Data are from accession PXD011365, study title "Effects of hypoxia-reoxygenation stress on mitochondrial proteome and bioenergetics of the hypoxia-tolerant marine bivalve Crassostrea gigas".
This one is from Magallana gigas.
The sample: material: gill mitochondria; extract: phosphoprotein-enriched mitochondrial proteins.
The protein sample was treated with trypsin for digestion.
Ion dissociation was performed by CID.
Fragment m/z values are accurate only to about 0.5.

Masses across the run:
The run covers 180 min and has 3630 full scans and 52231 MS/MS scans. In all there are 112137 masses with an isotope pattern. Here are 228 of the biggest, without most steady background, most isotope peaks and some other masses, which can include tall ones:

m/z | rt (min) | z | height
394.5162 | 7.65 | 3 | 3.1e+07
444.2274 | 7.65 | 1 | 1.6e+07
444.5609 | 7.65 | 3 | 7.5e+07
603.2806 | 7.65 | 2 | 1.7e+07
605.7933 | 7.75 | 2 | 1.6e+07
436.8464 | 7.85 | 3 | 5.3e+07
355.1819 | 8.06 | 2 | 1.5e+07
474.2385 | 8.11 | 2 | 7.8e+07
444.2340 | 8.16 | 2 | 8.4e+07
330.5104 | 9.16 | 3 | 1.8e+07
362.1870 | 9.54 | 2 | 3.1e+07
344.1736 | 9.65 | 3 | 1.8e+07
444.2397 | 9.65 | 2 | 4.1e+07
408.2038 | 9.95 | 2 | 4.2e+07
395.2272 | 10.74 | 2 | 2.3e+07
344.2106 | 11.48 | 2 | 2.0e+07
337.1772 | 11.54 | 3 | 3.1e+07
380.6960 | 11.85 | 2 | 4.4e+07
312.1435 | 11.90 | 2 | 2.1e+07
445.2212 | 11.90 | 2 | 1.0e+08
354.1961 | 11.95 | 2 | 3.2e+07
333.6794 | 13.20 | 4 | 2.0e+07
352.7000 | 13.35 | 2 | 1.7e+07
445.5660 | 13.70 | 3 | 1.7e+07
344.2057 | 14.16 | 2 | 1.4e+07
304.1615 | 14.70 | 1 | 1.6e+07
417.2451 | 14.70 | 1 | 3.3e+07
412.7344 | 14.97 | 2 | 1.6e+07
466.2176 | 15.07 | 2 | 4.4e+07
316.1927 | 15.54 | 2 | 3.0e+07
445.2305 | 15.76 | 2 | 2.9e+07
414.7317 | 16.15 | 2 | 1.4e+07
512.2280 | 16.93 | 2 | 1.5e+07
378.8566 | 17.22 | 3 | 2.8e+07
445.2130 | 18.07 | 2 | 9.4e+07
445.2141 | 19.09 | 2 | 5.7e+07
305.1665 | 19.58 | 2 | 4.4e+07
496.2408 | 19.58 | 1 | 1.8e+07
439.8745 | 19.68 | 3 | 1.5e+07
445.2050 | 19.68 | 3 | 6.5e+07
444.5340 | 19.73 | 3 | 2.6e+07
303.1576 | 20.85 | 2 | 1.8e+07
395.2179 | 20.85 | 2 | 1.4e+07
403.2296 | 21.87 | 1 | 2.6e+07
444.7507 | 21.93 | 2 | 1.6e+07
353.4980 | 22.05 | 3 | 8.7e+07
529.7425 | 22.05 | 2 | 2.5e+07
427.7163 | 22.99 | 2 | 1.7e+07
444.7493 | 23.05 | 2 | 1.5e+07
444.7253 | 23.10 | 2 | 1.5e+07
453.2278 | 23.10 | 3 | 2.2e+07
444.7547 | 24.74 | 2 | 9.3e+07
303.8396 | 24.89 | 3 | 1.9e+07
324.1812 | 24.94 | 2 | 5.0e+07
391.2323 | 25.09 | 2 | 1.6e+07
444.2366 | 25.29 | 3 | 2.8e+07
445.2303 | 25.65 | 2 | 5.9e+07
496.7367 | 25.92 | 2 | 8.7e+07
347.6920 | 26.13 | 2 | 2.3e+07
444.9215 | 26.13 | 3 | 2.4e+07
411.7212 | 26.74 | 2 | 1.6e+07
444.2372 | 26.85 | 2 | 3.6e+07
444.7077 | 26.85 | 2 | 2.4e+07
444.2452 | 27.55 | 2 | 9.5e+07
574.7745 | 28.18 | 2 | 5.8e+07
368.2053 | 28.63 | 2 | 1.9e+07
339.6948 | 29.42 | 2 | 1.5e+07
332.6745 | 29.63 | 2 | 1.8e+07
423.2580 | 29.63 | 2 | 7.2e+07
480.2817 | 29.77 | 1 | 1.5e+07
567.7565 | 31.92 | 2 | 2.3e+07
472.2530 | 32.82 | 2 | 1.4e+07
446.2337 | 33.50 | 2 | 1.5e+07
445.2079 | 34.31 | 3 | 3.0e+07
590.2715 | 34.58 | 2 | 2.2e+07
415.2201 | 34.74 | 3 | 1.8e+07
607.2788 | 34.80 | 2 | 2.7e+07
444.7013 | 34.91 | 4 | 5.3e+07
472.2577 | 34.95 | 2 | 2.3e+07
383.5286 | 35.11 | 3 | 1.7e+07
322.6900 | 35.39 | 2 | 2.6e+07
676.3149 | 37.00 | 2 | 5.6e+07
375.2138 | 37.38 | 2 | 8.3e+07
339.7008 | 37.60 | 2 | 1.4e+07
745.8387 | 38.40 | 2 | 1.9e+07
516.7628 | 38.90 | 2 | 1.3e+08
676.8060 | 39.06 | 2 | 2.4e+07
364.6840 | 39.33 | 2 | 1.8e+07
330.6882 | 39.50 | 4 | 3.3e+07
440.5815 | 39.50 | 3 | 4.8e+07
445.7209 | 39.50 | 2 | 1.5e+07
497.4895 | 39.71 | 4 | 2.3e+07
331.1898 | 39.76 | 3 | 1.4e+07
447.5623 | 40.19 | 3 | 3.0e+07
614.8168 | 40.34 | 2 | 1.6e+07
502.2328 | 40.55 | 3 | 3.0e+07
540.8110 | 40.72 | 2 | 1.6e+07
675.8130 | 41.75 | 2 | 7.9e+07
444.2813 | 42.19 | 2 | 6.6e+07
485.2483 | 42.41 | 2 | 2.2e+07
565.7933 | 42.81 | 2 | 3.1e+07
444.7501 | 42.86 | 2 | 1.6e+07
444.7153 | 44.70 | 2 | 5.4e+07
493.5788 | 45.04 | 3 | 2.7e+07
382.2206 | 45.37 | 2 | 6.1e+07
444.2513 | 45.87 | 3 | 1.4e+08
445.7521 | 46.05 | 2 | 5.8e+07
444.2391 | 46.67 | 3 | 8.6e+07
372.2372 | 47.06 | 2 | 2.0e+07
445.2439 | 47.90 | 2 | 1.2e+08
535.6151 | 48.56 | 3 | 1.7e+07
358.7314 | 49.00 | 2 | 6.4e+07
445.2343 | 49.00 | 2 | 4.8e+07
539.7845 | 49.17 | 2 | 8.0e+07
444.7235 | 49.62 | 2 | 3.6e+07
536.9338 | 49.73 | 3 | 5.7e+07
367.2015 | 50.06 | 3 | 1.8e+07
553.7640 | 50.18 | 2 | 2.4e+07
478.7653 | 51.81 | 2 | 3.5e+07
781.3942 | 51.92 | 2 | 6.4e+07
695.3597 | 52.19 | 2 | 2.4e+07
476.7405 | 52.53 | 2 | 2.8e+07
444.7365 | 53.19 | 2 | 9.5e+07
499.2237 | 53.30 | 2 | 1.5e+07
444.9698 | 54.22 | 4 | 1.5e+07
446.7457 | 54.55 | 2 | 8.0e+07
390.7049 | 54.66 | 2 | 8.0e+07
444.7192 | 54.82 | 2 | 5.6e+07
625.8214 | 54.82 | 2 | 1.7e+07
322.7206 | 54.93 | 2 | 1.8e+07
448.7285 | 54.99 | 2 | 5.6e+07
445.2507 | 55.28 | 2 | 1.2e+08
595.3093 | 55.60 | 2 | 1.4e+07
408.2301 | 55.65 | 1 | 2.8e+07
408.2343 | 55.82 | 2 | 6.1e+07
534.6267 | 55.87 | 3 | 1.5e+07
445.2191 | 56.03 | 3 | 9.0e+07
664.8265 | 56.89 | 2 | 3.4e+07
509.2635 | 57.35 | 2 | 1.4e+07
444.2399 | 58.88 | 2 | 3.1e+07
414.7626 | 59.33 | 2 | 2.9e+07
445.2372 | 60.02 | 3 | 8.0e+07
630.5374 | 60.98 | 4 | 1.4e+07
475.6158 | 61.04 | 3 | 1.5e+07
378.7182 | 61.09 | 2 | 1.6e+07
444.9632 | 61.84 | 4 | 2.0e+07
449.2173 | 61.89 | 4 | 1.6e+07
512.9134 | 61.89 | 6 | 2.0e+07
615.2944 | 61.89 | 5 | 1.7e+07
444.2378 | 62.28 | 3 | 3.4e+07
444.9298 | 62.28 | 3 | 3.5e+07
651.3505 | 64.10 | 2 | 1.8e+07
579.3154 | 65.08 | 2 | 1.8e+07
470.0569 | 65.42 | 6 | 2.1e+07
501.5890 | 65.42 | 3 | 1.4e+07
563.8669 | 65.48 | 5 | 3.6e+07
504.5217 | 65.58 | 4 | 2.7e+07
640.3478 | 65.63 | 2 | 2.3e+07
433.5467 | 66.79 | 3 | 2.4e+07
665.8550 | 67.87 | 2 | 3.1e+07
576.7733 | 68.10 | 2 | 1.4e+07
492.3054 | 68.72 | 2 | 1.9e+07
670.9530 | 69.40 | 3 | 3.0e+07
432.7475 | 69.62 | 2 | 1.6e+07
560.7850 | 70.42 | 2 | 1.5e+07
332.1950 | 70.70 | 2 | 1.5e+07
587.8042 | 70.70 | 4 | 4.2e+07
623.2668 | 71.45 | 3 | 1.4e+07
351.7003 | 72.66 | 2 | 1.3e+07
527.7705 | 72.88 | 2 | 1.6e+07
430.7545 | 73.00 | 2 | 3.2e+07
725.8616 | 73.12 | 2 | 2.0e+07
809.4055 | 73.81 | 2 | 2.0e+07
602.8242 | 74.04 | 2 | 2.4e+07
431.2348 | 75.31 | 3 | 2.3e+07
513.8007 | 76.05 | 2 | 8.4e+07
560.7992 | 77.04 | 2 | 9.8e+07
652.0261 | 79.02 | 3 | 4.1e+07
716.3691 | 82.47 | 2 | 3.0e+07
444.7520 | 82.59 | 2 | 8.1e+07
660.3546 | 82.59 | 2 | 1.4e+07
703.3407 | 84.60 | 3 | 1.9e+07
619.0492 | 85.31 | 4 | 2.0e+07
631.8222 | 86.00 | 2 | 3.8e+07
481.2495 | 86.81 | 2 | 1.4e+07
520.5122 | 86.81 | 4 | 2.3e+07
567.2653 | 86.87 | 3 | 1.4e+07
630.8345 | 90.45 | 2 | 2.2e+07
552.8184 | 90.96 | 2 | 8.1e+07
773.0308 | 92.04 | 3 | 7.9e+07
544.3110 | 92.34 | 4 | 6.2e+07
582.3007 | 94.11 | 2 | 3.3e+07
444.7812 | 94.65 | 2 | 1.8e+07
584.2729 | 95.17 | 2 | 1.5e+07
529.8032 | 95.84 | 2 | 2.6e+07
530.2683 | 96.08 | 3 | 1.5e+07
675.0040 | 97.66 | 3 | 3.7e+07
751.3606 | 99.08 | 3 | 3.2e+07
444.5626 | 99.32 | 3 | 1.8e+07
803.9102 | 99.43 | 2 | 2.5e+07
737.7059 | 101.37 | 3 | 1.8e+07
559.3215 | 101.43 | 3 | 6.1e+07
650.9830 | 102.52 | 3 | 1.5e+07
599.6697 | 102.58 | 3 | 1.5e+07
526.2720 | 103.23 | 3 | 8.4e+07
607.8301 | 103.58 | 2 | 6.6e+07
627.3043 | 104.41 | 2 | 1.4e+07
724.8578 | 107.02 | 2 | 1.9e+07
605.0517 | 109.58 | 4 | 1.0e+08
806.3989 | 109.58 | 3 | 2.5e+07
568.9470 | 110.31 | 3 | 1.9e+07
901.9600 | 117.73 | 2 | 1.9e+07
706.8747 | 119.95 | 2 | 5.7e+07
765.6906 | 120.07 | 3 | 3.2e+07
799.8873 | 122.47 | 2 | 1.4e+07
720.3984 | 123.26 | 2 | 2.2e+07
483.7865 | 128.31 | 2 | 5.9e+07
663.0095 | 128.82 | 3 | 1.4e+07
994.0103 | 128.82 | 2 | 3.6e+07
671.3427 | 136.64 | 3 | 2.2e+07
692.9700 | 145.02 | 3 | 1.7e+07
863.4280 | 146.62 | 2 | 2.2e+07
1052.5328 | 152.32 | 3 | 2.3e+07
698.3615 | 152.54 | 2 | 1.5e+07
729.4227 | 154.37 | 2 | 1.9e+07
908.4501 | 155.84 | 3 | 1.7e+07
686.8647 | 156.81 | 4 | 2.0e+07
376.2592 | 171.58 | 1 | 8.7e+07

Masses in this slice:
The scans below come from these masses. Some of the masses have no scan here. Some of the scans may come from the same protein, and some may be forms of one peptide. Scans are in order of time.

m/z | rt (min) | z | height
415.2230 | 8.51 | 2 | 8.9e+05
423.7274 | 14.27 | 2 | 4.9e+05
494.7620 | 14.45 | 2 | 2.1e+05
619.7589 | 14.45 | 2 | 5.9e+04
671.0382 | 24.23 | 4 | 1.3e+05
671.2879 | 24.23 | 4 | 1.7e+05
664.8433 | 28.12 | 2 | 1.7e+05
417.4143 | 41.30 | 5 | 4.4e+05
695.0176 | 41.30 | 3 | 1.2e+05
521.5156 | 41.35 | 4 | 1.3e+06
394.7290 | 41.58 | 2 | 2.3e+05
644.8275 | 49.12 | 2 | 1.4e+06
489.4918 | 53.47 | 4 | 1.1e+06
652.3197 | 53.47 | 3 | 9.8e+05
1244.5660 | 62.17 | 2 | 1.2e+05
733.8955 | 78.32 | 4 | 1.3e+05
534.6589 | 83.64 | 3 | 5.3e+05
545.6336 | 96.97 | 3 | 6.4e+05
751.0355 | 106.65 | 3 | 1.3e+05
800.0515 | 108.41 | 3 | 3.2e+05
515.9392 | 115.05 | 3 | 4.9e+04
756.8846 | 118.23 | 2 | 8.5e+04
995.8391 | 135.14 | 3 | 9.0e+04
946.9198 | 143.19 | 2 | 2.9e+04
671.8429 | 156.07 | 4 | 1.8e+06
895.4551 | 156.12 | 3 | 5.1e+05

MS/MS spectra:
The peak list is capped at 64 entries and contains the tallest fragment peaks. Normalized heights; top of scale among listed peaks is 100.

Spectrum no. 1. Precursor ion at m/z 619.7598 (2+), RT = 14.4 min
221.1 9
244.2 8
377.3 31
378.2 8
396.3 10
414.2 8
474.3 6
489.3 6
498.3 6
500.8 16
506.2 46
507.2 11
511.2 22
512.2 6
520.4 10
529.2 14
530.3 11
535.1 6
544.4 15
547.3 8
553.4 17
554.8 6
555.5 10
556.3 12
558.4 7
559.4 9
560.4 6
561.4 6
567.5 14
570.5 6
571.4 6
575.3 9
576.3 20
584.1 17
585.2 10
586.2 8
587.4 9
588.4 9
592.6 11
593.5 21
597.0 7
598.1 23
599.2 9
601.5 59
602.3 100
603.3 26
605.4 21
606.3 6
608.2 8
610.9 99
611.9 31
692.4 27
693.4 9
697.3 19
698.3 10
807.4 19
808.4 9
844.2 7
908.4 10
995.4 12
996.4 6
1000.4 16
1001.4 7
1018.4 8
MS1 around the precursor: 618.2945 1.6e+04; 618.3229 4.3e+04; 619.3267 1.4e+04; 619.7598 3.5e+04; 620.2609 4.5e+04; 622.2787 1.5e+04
Proposed sequence: ENSTDSVERSD
Posterior probability: 99%
Protein: Ubiquinone biosynthesis O-methyltransferase, mitochondrial (A0A8W8JA11, Magallana gigas)
Matched peaks:
221.1	y2
244.2	b2
377.3	y3
378.2	y3 13C
414.2	b4-H2O
498.3	y9(2+)
506.2	y4
507.2	y4 13C
529.2	b5-H2O
547.3	b5
553.4	b10(2+)
555.5	y10(2+)
605.4	y5
610.9	prec-H2O(2+)
692.4	y6
693.4	y6 13C
807.4	y7
808.4	y7 13C
908.4	y8
995.4	y9
996.4	y9 13C
1000.4	b9-H2O
1018.4	b9

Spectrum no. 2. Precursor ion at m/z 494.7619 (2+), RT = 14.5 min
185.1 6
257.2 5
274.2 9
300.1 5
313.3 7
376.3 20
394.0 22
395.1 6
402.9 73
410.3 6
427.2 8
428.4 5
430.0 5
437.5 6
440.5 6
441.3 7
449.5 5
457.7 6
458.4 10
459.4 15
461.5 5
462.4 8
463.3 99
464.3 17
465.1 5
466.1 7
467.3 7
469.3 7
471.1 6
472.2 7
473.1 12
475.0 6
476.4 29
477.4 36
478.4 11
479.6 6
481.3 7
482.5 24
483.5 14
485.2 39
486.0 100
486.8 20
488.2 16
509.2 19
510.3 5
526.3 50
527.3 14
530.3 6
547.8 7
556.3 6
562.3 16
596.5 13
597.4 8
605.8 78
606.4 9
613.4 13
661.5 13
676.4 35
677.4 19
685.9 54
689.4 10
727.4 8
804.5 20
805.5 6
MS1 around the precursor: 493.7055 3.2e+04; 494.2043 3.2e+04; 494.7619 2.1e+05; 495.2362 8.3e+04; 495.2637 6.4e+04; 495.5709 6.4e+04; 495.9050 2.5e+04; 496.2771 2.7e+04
Proposed sequence: ALQNVSGGSR
Posterior probability: 99%
Protein: Uncharacterized protein (A0A8W8P2F8, Magallana gigas)
Matched peaks:
185.1	b2
313.3	b3
376.3	y4
402.9	y8(2+)
410.3	b4-NH3
427.2	b4
459.4	y9(2+)
463.3	y5
464.3	y5 13C
486.0	prec-H2O(2+)
509.2	b5-NH3
510.3	b5-NH3 13C
526.3	b5
527.3	b5 13C
562.3	y6
613.4	b6
676.4	y7
677.4	y7 13C
727.4	b8
804.5	y8
805.5	y8 13C

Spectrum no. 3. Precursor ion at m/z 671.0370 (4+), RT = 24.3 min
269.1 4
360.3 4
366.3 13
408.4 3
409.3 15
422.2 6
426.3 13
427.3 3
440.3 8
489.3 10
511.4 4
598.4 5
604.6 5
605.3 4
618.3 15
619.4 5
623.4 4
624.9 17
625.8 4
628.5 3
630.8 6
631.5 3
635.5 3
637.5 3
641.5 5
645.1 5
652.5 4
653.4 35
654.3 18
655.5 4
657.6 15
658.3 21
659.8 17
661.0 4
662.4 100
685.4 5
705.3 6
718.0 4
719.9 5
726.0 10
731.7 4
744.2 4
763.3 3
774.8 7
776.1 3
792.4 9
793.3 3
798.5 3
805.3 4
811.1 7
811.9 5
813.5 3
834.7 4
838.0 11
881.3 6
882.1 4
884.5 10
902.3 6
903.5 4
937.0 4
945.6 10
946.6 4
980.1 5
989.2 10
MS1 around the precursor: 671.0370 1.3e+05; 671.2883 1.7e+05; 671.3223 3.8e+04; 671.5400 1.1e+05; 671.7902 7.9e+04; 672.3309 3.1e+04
Proposed sequence: YSSDNHETTSSSHAGISQSSEEANR
Posterior probability: 90%
Protein: Active breakpoint cluster region-related protein (A0A8W8K3P3, Magallana gigas)
Matched peaks:
360.3	y3
489.3	y4
618.3	y5
619.4	y5 13C
624.9	y12(2+)
659.8	b19(3+)
705.3	y6
792.4	y7
793.3	y7 13C
838.0	b16(2+)
945.6	b18(2+)
989.2	b19(2+)

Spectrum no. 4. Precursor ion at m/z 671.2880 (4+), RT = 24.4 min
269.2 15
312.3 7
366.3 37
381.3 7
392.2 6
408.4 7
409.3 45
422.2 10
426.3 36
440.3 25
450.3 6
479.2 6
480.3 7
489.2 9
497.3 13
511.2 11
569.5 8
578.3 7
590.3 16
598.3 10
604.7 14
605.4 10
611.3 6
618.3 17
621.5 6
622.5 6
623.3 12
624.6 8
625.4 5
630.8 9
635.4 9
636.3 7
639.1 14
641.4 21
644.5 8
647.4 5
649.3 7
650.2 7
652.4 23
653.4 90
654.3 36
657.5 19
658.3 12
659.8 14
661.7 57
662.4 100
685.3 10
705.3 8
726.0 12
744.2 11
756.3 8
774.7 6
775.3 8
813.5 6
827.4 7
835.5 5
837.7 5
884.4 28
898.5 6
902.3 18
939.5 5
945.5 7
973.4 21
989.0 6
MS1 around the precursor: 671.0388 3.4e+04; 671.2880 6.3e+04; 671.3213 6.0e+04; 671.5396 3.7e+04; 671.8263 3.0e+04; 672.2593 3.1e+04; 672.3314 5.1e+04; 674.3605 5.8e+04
Proposed sequence: not identified

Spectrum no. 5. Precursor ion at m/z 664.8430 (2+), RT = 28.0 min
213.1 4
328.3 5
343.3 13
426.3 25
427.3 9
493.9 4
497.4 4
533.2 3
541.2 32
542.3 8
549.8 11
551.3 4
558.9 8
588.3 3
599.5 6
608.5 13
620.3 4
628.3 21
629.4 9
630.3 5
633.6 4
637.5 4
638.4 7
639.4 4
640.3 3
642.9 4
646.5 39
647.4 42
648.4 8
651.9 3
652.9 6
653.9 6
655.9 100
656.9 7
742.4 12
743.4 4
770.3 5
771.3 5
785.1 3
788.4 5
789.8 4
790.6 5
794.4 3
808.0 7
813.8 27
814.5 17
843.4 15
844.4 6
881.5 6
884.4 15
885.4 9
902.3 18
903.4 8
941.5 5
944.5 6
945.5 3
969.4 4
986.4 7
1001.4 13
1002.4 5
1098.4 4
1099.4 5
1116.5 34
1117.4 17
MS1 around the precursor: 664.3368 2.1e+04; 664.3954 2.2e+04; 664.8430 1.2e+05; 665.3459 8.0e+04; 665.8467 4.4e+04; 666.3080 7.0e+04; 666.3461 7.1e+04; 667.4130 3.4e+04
Proposed sequence: IVN[Deamidated]GTTNSPTPAR
Posterior probability: 99%
Protein: WH1 domain-containing protein (A0A8W8HSM0, Magallana gigas)
Matched peaks:
213.1	b2
328.3	b3
343.3	y3
426.3	y4-H2O
427.3	y4-H2O 13C
541.2	y5
542.3	y5 13C
549.8	y11-H2O(2+)
558.9	y11(2+)
608.5	y12(2+)
628.3	y6
629.4	y6 13C
655.9	prec-H2O(2+)
742.4	y7
743.4	y7 13C
770.3	b8-H2O
771.3	b8-NH3
788.4	b8
843.4	y8
844.4	y8 13C
885.4	b9
944.5	y9
945.5	y9 13C
969.4	b10-NH3
986.4	b10
1001.4	y10
1002.4	y10 13C
1098.4	y11-H2O
1099.4	y11-NH3
1116.5	y11
1117.4	y11 13C

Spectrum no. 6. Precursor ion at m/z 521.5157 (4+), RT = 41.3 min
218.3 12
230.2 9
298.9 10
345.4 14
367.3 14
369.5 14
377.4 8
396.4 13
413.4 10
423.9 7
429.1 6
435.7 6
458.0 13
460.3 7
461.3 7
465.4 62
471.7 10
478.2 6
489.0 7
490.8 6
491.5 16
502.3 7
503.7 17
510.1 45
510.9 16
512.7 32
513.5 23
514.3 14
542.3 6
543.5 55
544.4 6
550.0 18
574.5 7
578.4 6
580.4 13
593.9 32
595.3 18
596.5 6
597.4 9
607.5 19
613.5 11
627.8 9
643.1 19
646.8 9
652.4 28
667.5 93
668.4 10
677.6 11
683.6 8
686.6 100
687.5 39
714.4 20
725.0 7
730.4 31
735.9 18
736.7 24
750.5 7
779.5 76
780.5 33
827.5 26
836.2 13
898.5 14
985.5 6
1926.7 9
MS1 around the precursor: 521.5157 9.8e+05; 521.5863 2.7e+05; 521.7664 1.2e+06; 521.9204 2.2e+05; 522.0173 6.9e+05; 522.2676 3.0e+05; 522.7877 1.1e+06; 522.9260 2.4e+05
Proposed sequence: KGNIISVSADHDKEEDGIR
Posterior probability: 99%
Protein: a variant or close relative of Heat shock protein beta-1 (CGI_10017582, K1R1K6, Magallana gigas)
Matched peaks:
345.4	y3
367.3	y9(3+)
413.4	b4 or b12(3+)
423.9	y7(2+)
429.1	y11(3+)
435.7	b9(2+)
458.0	y12(3+)
460.3	y4
542.3	b15(3+)
550.0	y9(2+)
580.4	b16(3+)
595.3	b6-H2O or y16(3+)
607.5	y10(2+)
613.5	b6
643.1	y11(2+)
652.4	y18(3+)
677.6	y12-H2O(2+) or y12-NH3(2+)
683.6	b13(2+)
686.6	y12(2+)
735.9	y13(2+)
779.5	y14(2+)
836.2	y15(2+)
898.5	b17(2+)
985.5	b10

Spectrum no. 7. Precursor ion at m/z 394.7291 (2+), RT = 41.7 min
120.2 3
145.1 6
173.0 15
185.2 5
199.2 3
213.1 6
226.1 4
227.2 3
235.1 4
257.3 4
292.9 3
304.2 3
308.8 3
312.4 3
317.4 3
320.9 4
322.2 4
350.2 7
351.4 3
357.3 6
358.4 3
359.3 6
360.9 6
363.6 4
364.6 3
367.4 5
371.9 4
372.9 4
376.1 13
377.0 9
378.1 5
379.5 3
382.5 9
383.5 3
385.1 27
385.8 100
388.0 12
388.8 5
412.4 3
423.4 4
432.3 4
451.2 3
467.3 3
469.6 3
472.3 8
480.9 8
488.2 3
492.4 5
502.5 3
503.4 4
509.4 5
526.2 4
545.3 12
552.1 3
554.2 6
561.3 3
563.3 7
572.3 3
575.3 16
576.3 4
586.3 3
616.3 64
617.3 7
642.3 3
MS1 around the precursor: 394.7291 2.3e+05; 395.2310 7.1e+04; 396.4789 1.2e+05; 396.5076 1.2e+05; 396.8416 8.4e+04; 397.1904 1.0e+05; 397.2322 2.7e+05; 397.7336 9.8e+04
Proposed sequence: ATALDGIK
Posterior probability: 90%
Protein: Peroxisomal membrane protein 2 (CGI_10013562, K1S618, Magallana gigas)
Matched peaks:
145.1	a2
173.0	b2
226.1	b3-H2O
385.8	prec-H2O(2+)
432.3	y4
545.3	y5
616.3	y6
617.3	y6 13C
642.3	b7

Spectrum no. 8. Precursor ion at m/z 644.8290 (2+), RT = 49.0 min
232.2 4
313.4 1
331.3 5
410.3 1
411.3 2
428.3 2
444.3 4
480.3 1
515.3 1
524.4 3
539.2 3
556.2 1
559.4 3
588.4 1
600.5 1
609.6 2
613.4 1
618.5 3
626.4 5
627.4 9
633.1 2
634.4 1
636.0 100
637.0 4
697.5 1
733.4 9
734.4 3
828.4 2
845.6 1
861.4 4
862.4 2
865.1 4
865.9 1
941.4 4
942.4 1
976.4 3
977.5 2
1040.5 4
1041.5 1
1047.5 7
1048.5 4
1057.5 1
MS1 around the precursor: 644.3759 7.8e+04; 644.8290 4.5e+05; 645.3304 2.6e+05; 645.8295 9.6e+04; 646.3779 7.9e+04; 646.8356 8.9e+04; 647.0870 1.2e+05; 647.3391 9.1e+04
Proposed sequence: QIADQSSDIVGR
Posterior probability: 99%
Protein: Delta-1-pyrroline-5-carboxylate synthase (A0A8W8IKS0, Magallana gigas)
Matched peaks:
232.2	y2
331.3	y3
411.3	b4-NH3
444.3	y4
524.4	y10(2+)
539.2	b5-NH3
559.4	y5
626.4	b6-NH3
636.0	prec-H2O(2+)
733.4	y7
734.4	y7 13C
861.4	y8
862.4	y8 13C
941.4	b9-NH3
942.4	b9-NH3 13C
976.4	y9
977.5	y9 13C
1040.5	b10-NH3
1041.5	b10-NH3 13C
1047.5	y10
1048.5	y10 13C
1057.5	b10

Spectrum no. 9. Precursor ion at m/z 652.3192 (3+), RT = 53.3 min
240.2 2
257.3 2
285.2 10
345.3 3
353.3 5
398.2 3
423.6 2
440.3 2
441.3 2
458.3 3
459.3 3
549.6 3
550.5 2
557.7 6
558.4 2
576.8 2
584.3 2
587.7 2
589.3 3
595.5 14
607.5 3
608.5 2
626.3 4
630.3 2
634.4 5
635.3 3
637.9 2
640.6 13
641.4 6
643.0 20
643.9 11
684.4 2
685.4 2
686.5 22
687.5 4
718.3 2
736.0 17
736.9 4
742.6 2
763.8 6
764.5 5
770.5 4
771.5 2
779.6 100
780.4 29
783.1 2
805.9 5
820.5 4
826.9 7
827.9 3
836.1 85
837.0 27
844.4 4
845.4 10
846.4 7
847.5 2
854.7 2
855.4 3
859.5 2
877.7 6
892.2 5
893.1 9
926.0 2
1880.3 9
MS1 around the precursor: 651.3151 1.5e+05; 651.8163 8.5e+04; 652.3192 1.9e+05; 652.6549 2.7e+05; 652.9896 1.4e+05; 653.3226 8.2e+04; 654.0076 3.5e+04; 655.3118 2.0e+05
Compared with scan 6, the neutral mass is about 128.10 Da lighter. Shared peaks include that scan's y3, y10(2+), y11(2+), y12(2+), y13(2+), y14(2+) and y15(2+).
Proposed sequence: GNIISVSADHDKEEDGIR
Posterior probability: 99%
Protein: a variant or close relative of Heat shock protein beta-1 (CGI_10017582, K1R1K6, Magallana gigas)
Matched peaks:
257.3	a3
285.2	b3
345.3	y3
398.2	b4
557.7	y15(3+)
584.3	b6
589.3	y5
595.5	y16(3+)
607.5	y10(2+)
643.0	y11(2+)
686.5	y12(2+)
718.3	y6
736.0	y13(2+)
770.5	y14-H2O(2+)
779.6	y14(2+)
805.9	b15(2+)
826.9	y15-H2O(2+)
836.1	y15(2+)

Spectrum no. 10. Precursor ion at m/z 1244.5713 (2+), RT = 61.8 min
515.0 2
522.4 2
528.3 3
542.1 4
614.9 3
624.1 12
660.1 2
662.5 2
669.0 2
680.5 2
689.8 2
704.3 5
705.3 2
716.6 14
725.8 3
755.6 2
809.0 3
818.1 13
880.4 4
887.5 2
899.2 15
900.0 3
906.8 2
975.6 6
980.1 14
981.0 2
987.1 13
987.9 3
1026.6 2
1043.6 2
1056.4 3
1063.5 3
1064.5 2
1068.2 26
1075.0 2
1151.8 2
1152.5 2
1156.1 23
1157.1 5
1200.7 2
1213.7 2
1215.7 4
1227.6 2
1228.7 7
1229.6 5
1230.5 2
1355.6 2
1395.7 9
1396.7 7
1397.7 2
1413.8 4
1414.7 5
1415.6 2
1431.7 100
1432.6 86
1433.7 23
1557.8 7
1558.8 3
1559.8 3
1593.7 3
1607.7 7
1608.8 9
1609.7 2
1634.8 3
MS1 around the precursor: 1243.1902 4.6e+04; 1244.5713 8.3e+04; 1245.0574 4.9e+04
Proposed sequence: no reliable match

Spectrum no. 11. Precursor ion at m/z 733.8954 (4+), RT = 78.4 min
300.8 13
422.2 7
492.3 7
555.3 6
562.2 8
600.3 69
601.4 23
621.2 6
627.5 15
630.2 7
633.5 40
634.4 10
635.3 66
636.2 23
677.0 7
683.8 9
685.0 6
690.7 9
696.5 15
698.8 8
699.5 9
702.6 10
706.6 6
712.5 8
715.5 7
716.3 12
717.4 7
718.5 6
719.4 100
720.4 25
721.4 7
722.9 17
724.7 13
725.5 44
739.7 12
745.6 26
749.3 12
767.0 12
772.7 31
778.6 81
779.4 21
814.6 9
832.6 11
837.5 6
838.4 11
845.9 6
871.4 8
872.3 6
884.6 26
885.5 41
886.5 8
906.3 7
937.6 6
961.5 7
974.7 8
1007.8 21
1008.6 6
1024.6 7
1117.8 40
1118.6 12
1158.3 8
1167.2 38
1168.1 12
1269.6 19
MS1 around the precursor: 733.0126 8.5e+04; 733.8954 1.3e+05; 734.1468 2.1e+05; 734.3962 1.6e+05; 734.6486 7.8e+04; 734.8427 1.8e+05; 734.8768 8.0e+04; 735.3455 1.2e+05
Proposed sequence: RPTPPIPSPVVVSAHPDAQTGEVPIASGR
Posterior probability: 85%
Protein: WH1 domain-containing protein (A0A8W8HSM0, Magallana gigas)
Matched peaks:
300.8	y6(2+)
600.3	y6
601.4	y6 13C
696.5	y21(3+) or b21-H2O(3+)
699.5	y7 or y14(2+)
702.6	b21(3+)
725.5	y22(3+)
745.6	b22(3+)
778.6	b23(3+)
885.5	y9
886.5	y9 13C
1117.8	b22(2+)
1158.3	b23-H2O(2+)
1167.2	b23(2+)

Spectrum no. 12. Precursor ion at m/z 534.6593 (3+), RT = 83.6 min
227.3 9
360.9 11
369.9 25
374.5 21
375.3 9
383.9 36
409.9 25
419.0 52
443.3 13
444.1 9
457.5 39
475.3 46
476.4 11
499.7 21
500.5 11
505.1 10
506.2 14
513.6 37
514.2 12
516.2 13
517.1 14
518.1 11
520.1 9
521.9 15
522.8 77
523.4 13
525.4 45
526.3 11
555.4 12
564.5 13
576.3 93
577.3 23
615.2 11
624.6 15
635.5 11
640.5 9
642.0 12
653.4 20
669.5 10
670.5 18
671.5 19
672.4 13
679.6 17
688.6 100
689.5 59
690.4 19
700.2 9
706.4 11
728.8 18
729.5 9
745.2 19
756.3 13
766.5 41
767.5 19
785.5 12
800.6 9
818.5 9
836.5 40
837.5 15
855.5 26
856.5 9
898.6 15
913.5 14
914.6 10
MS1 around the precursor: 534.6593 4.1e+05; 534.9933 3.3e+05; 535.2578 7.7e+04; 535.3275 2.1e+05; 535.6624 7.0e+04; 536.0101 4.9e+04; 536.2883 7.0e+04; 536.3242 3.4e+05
Proposed sequence: IIKPGGSIFLTTINK
Posterior probability: 99%
Protein: Ubiquinone biosynthesis O-methyltransferase, mitochondrial (A0A8W8JA11, Magallana gigas)
Matched peaks:
227.3	b2
383.9	b8(2+)
419.0	y7(2+)
457.5	b9(2+)
475.3	y4
476.4	y4 13C
513.6	b10(2+)
564.5	b11(2+)
576.3	y5
577.3	y5 13C
624.6	y12(2+)
653.4	b7
671.5	b13(2+) or y6-H2O
688.6	y13(2+)
689.5	y6
690.4	y6 13C
745.2	y14(2+)
766.5	b8
767.5	b8 13C
836.5	y7
837.5	y7 13C
913.5	b9
914.6	b9 13C

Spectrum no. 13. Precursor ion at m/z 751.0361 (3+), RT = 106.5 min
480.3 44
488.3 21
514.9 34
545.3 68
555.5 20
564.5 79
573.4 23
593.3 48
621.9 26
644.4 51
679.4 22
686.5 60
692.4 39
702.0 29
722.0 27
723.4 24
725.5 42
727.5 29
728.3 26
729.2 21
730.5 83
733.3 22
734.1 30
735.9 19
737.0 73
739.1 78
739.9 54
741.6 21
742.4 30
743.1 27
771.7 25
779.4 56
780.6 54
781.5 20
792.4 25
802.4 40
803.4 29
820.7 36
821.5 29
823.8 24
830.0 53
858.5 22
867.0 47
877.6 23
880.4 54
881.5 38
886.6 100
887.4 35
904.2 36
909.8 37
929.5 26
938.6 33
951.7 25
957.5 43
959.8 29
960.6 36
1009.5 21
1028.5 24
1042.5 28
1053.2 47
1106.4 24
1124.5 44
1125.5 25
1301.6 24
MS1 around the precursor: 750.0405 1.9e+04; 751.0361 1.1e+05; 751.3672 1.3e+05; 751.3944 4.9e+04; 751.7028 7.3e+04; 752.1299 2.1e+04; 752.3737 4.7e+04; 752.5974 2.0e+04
Proposed sequence: LLHTYC[Propionamide]PEVDETSVIFGEK
Posterior probability: 60%
Protein: Delta-1-pyrroline-5-carboxylate synthase (A0A8W8IKS0, Magallana gigas), if the peptide is right
Matched peaks:
480.3	y4
514.9	b8(2+)
564.5	b9(2+)
593.3	y5
621.9	b10(2+)
686.5	b11(2+)
692.4	y6
725.5	y13(2+)
737.0	b12(2+)
779.4	y7
802.4	b6
830.0	b14(2+)
877.6	b15-H2O(2+)
880.4	y8
881.5	y8 13C
886.6	b15(2+)
959.8	b16(2+)
1009.5	y9
1028.5	b8
1053.2	b18(2+)
1124.5	y10
1125.5	y10 13C

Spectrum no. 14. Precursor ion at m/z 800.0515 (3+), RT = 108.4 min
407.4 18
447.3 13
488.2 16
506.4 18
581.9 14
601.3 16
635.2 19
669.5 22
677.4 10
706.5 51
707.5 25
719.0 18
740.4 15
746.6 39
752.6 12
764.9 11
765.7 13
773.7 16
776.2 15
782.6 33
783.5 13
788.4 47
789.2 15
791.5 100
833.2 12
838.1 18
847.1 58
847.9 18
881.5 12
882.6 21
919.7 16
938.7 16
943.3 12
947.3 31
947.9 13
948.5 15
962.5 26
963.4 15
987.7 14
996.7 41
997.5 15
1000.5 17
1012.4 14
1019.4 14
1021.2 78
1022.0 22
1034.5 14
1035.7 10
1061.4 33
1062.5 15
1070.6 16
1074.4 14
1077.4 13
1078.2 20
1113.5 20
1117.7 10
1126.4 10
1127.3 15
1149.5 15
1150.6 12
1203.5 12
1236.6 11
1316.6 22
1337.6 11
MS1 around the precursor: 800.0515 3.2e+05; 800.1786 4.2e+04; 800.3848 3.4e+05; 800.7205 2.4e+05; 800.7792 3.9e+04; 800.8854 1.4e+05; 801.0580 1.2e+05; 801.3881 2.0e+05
Proposed sequence: YSSSHTDAIVTSDDNVAEVFLK
Posterior probability: 99%
Protein: Delta-1-pyrroline-5-carboxylate synthase (A0A8W8IKS0, Magallana gigas)
Matched peaks:
407.4	y3
506.4	y4
581.9	b11(2+)
635.2	y5 or a6
669.5	y12(2+)
706.5	y6
707.5	y6 13C
719.0	y13(2+)
740.4	b14(2+)
788.4	b15-H2O(2+) or y7-NH3
838.1	b16-H2O(2+)
847.1	b16(2+)
882.6	b17(2+)
919.7	y8
947.3	b18(2+)
962.5	b9
963.4	b9 13C
987.7	y18(2+) or b19-H2O(2+)
996.7	b19(2+)
1034.5	y9
1035.7	y9 13C
1061.4	b10 or b20-H2O(2+)
1074.4	y20(2+)
1126.4	b21(2+)
1149.5	y10
1150.6	y10 13C
1236.6	y11
1337.6	y12

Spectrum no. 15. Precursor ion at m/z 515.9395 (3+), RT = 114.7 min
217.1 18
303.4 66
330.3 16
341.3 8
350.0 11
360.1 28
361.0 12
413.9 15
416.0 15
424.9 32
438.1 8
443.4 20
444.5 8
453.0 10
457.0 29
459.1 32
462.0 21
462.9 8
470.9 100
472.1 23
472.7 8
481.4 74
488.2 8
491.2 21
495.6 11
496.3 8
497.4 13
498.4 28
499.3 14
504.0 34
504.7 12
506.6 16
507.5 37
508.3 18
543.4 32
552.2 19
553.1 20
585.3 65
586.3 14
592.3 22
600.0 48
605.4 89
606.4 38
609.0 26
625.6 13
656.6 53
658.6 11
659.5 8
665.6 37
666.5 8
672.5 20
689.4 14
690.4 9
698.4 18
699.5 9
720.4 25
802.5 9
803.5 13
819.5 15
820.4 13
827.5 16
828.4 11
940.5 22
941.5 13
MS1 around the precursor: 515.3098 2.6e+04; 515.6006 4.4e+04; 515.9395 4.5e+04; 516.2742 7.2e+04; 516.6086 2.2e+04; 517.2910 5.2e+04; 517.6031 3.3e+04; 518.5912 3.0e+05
Proposed sequence: SEIIAAIQQTMNAR
Posterior probability: 99%
Protein: WH1 domain-containing protein (A0A8W8HSM0, Magallana gigas)
Matched peaks:
217.1	b2
350.0	b7(2+)
360.1	y3
413.9	b8(2+)
424.9	y7(2+)
481.4	y8(2+)
491.2	y4
552.2	y10(2+)
585.3	b6
586.3	b6 13C
592.3	y5
609.0	y11(2+)
665.6	y12(2+)
698.4	b7
699.5	b7 13C
720.4	y6

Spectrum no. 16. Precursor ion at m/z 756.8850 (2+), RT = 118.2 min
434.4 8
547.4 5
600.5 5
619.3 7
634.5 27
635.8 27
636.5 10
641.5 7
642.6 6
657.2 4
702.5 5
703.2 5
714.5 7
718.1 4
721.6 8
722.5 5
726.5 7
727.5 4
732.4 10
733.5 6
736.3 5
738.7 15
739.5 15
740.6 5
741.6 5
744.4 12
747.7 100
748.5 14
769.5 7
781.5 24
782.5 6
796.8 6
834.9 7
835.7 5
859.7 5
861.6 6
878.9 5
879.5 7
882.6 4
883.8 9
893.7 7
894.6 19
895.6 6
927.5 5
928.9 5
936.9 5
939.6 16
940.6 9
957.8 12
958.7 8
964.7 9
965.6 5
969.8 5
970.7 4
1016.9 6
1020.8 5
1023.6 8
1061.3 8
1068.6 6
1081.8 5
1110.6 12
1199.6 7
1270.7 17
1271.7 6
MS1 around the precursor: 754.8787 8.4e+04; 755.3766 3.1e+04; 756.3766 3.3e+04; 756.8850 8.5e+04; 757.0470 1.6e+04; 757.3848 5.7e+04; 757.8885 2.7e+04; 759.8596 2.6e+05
Proposed sequence: LEC[Carbamidomethyl]SELFSLSSLK
Posterior probability: 99%
Protein: Uncharacterized protein (A0A8W8P2F8, Magallana gigas)
Matched peaks:
434.4	y4
547.4	y5
619.3	b5
634.5	y6
635.8	y11(2+)
732.4	b6
733.5	b6 13C
747.7	prec-H2O(2+)
781.5	y7
782.5	y7 13C
879.5	b7
894.6	y8
895.6	y8 13C
1023.6	y9
1110.6	y10
1270.7	y11
1271.7	y11 13C

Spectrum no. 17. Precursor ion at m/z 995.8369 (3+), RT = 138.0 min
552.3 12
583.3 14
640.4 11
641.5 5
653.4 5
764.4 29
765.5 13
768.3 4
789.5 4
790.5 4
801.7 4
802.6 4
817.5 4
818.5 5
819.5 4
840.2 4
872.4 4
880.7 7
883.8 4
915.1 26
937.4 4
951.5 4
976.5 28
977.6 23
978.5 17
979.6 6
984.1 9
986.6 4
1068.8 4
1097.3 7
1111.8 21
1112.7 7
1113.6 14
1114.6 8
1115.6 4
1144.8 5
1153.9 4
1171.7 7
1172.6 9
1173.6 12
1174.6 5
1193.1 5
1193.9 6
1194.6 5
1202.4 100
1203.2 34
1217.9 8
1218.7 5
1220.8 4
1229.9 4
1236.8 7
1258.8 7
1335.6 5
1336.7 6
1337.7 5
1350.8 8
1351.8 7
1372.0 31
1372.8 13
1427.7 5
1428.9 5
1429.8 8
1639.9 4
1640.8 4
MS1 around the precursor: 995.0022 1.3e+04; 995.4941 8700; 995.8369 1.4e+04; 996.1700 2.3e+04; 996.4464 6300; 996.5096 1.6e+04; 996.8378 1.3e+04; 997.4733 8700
Proposed sequence: no confident match

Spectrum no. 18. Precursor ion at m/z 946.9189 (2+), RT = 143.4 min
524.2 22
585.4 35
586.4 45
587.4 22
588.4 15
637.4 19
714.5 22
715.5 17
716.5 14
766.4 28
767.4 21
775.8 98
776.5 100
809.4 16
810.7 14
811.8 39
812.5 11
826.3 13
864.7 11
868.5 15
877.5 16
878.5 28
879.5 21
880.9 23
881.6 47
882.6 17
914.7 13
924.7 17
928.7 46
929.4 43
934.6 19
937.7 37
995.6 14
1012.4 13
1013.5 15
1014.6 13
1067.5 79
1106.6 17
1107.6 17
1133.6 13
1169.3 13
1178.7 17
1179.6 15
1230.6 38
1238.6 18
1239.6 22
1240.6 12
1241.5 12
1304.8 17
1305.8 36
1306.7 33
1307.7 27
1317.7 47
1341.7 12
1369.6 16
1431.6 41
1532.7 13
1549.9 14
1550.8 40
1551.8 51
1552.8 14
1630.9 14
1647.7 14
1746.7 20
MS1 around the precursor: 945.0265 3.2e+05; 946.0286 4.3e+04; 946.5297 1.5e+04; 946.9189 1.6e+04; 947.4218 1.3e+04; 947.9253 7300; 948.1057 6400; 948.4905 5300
Proposed sequence: GAADFNSYWDELYDVK
Posterior probability: 99%
Protein: Plexin domain-containing protein 2 (A0A8W8M9E4, Magallana gigas)
Matched peaks:
524.2	y4
637.4	y5
766.4	y6
809.4	b8-NH3
826.3	b8
881.6	y7
882.6	y7 13C
937.7	prec-H2O(2+)
1012.4	b9
1067.5	y8
1230.6	y9
1317.7	y10
1369.6	b12
1431.6	y11
1532.7	b13
1647.7	b14
1746.7	b15

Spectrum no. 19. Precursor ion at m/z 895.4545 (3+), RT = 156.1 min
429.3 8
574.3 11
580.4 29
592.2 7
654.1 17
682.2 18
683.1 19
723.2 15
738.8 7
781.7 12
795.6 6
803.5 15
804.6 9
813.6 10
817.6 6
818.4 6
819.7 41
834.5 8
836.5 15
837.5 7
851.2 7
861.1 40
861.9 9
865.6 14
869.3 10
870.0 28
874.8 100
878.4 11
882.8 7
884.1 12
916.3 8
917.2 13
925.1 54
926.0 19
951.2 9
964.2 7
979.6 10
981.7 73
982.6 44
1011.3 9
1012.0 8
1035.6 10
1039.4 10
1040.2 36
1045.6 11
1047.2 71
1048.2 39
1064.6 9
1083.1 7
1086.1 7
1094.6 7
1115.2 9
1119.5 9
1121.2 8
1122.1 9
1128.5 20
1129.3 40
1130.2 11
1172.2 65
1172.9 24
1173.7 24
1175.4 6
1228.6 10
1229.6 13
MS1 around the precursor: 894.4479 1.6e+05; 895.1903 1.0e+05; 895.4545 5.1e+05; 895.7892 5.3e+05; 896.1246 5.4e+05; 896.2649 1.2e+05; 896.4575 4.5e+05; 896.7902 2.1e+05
Proposed sequence: DLLSYMLQDELGFPVTTHALQHR
Posterior probability: 99%
Protein: Heat shock protein beta-1 (CGI_10017582, K1R1K6, Magallana gigas)
Matched peaks:
429.3	b4
574.3	b5-H2O or y15(3+)
580.4	y10(2+)
592.2	b5
654.1	y11(2+)
682.2	y12(2+)
723.2	b6
738.8	y13(2+)
803.5	y14(2+)
818.4	b7-H2O
819.7	y21(3+)
836.5	b7
837.5	b7 13C
861.1	y15(2+)
925.1	y16(2+)
981.7	y17(2+)
1045.6	y9-NH3
1047.2	y18(2+)
1128.5	y19(2+)
1172.2	y20(2+)
1228.6	y21(2+)

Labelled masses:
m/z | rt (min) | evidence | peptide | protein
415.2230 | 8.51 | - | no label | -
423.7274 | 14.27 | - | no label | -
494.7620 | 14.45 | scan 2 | ALQNVSGGSR | Uncharacterized protein (A0A8W8P2F8)
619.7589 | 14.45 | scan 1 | ENSTDSVERSD | Ubiquinone biosynthesis O-methyltransferase, mitochondrial (A0A8W8JA11)
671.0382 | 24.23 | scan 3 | YSSDNHETTSSSHAGISQSSEEANR | Active breakpoint cluster region-related protein (A0A8W8K3P3)
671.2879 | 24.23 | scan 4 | no label | -
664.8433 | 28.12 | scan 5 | IVN[Deamidated]GTTNSPTPAR | WH1 domain-containing protein (A0A8W8HSM0)
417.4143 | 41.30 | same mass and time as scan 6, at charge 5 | KGNIISVSADHDKEEDGIR | a variant or close relative of Heat shock protein beta-1 (K1R1K6)
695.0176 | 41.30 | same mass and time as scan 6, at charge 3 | KGNIISVSADHDKEEDGIR | a variant or close relative of Heat shock protein beta-1 (K1R1K6)
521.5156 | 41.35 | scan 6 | KGNIISVSADHDKEEDGIR | a variant or close relative of Heat shock protein beta-1 (K1R1K6)
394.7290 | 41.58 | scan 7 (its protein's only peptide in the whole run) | ATALDGIK | Peroxisomal membrane protein 2 (K1S618) (rests on one peptide)
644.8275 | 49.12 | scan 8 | QIADQSSDIVGR | Delta-1-pyrroline-5-carboxylate synthase (A0A8W8IKS0)
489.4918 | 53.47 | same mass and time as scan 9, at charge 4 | GNIISVSADHDKEEDGIR | a variant or close relative of Heat shock protein beta-1 (K1R1K6)
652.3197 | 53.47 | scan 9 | GNIISVSADHDKEEDGIR | a variant or close relative of Heat shock protein beta-1 (K1R1K6)
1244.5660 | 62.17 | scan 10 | no label | -
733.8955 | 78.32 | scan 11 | RPTPPIPSPVVVSAHPDAQTGEVPIASGR | WH1 domain-containing protein (A0A8W8HSM0)
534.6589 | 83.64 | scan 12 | IIKPGGSIFLTTINK | Ubiquinone biosynthesis O-methyltransferase, mitochondrial (A0A8W8JA11)
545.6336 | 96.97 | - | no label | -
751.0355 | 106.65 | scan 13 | LLHTYC[Propionamide]PEVDETSVIFGEK (uncertain) | Delta-1-pyrroline-5-carboxylate synthase (A0A8W8IKS0), if the peptide is right
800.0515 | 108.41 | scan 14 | YSSSHTDAIVTSDDNVAEVFLK | Delta-1-pyrroline-5-carboxylate synthase (A0A8W8IKS0)
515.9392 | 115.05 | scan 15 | SEIIAAIQQTMNAR | WH1 domain-containing protein (A0A8W8HSM0)
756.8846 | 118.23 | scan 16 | LEC[Carbamidomethyl]SELFSLSSLK | Uncharacterized protein (A0A8W8P2F8)
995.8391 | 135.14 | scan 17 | no label | -
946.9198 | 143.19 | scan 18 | GAADFNSYWDELYDVK | Plexin domain-containing protein 2 (A0A8W8M9E4)
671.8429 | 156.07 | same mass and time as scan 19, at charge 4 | DLLSYMLQDELGFPVTTHALQHR | Heat shock protein beta-1 (K1R1K6)
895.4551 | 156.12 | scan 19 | DLLSYMLQDELGFPVTTHALQHR | Heat shock protein beta-1 (K1R1K6)

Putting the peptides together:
- Scans 1 and 12: 2 peptides of Ubiquinone biosynthesis O-methyltransferase, mitochondrial (A0A8W8JA11, Magallana gigas). These scans cover residues 187-201 and 290-300 of its 300 residues.
- Scans 2 and 16: 2 peptides of Uncharacterized protein (A0A8W8P2F8, Magallana gigas). These scans cover residues 11-23 and 96-105 of its 385 residues.
- Scans 5, 11 and 15: 3 peptides of WH1 domain-containing protein (A0A8W8HSM0, Magallana gigas). These scans cover residues 22-50, 369-381 and 429-442 of its 442 residues.
- Scans 6, 9 and 19: 3 peptides of Heat shock protein beta-1 (CGI_10017582, K1R1K6, Magallana gigas) or of its close relatives.
- Scans 8 and 14: 2 peptides of Delta-1-pyrroline-5-carboxylate synthase (A0A8W8IKS0, Magallana gigas). These scans cover residues 446-457 and 695-716 of its 808 residues. Scan 13 may belong here too.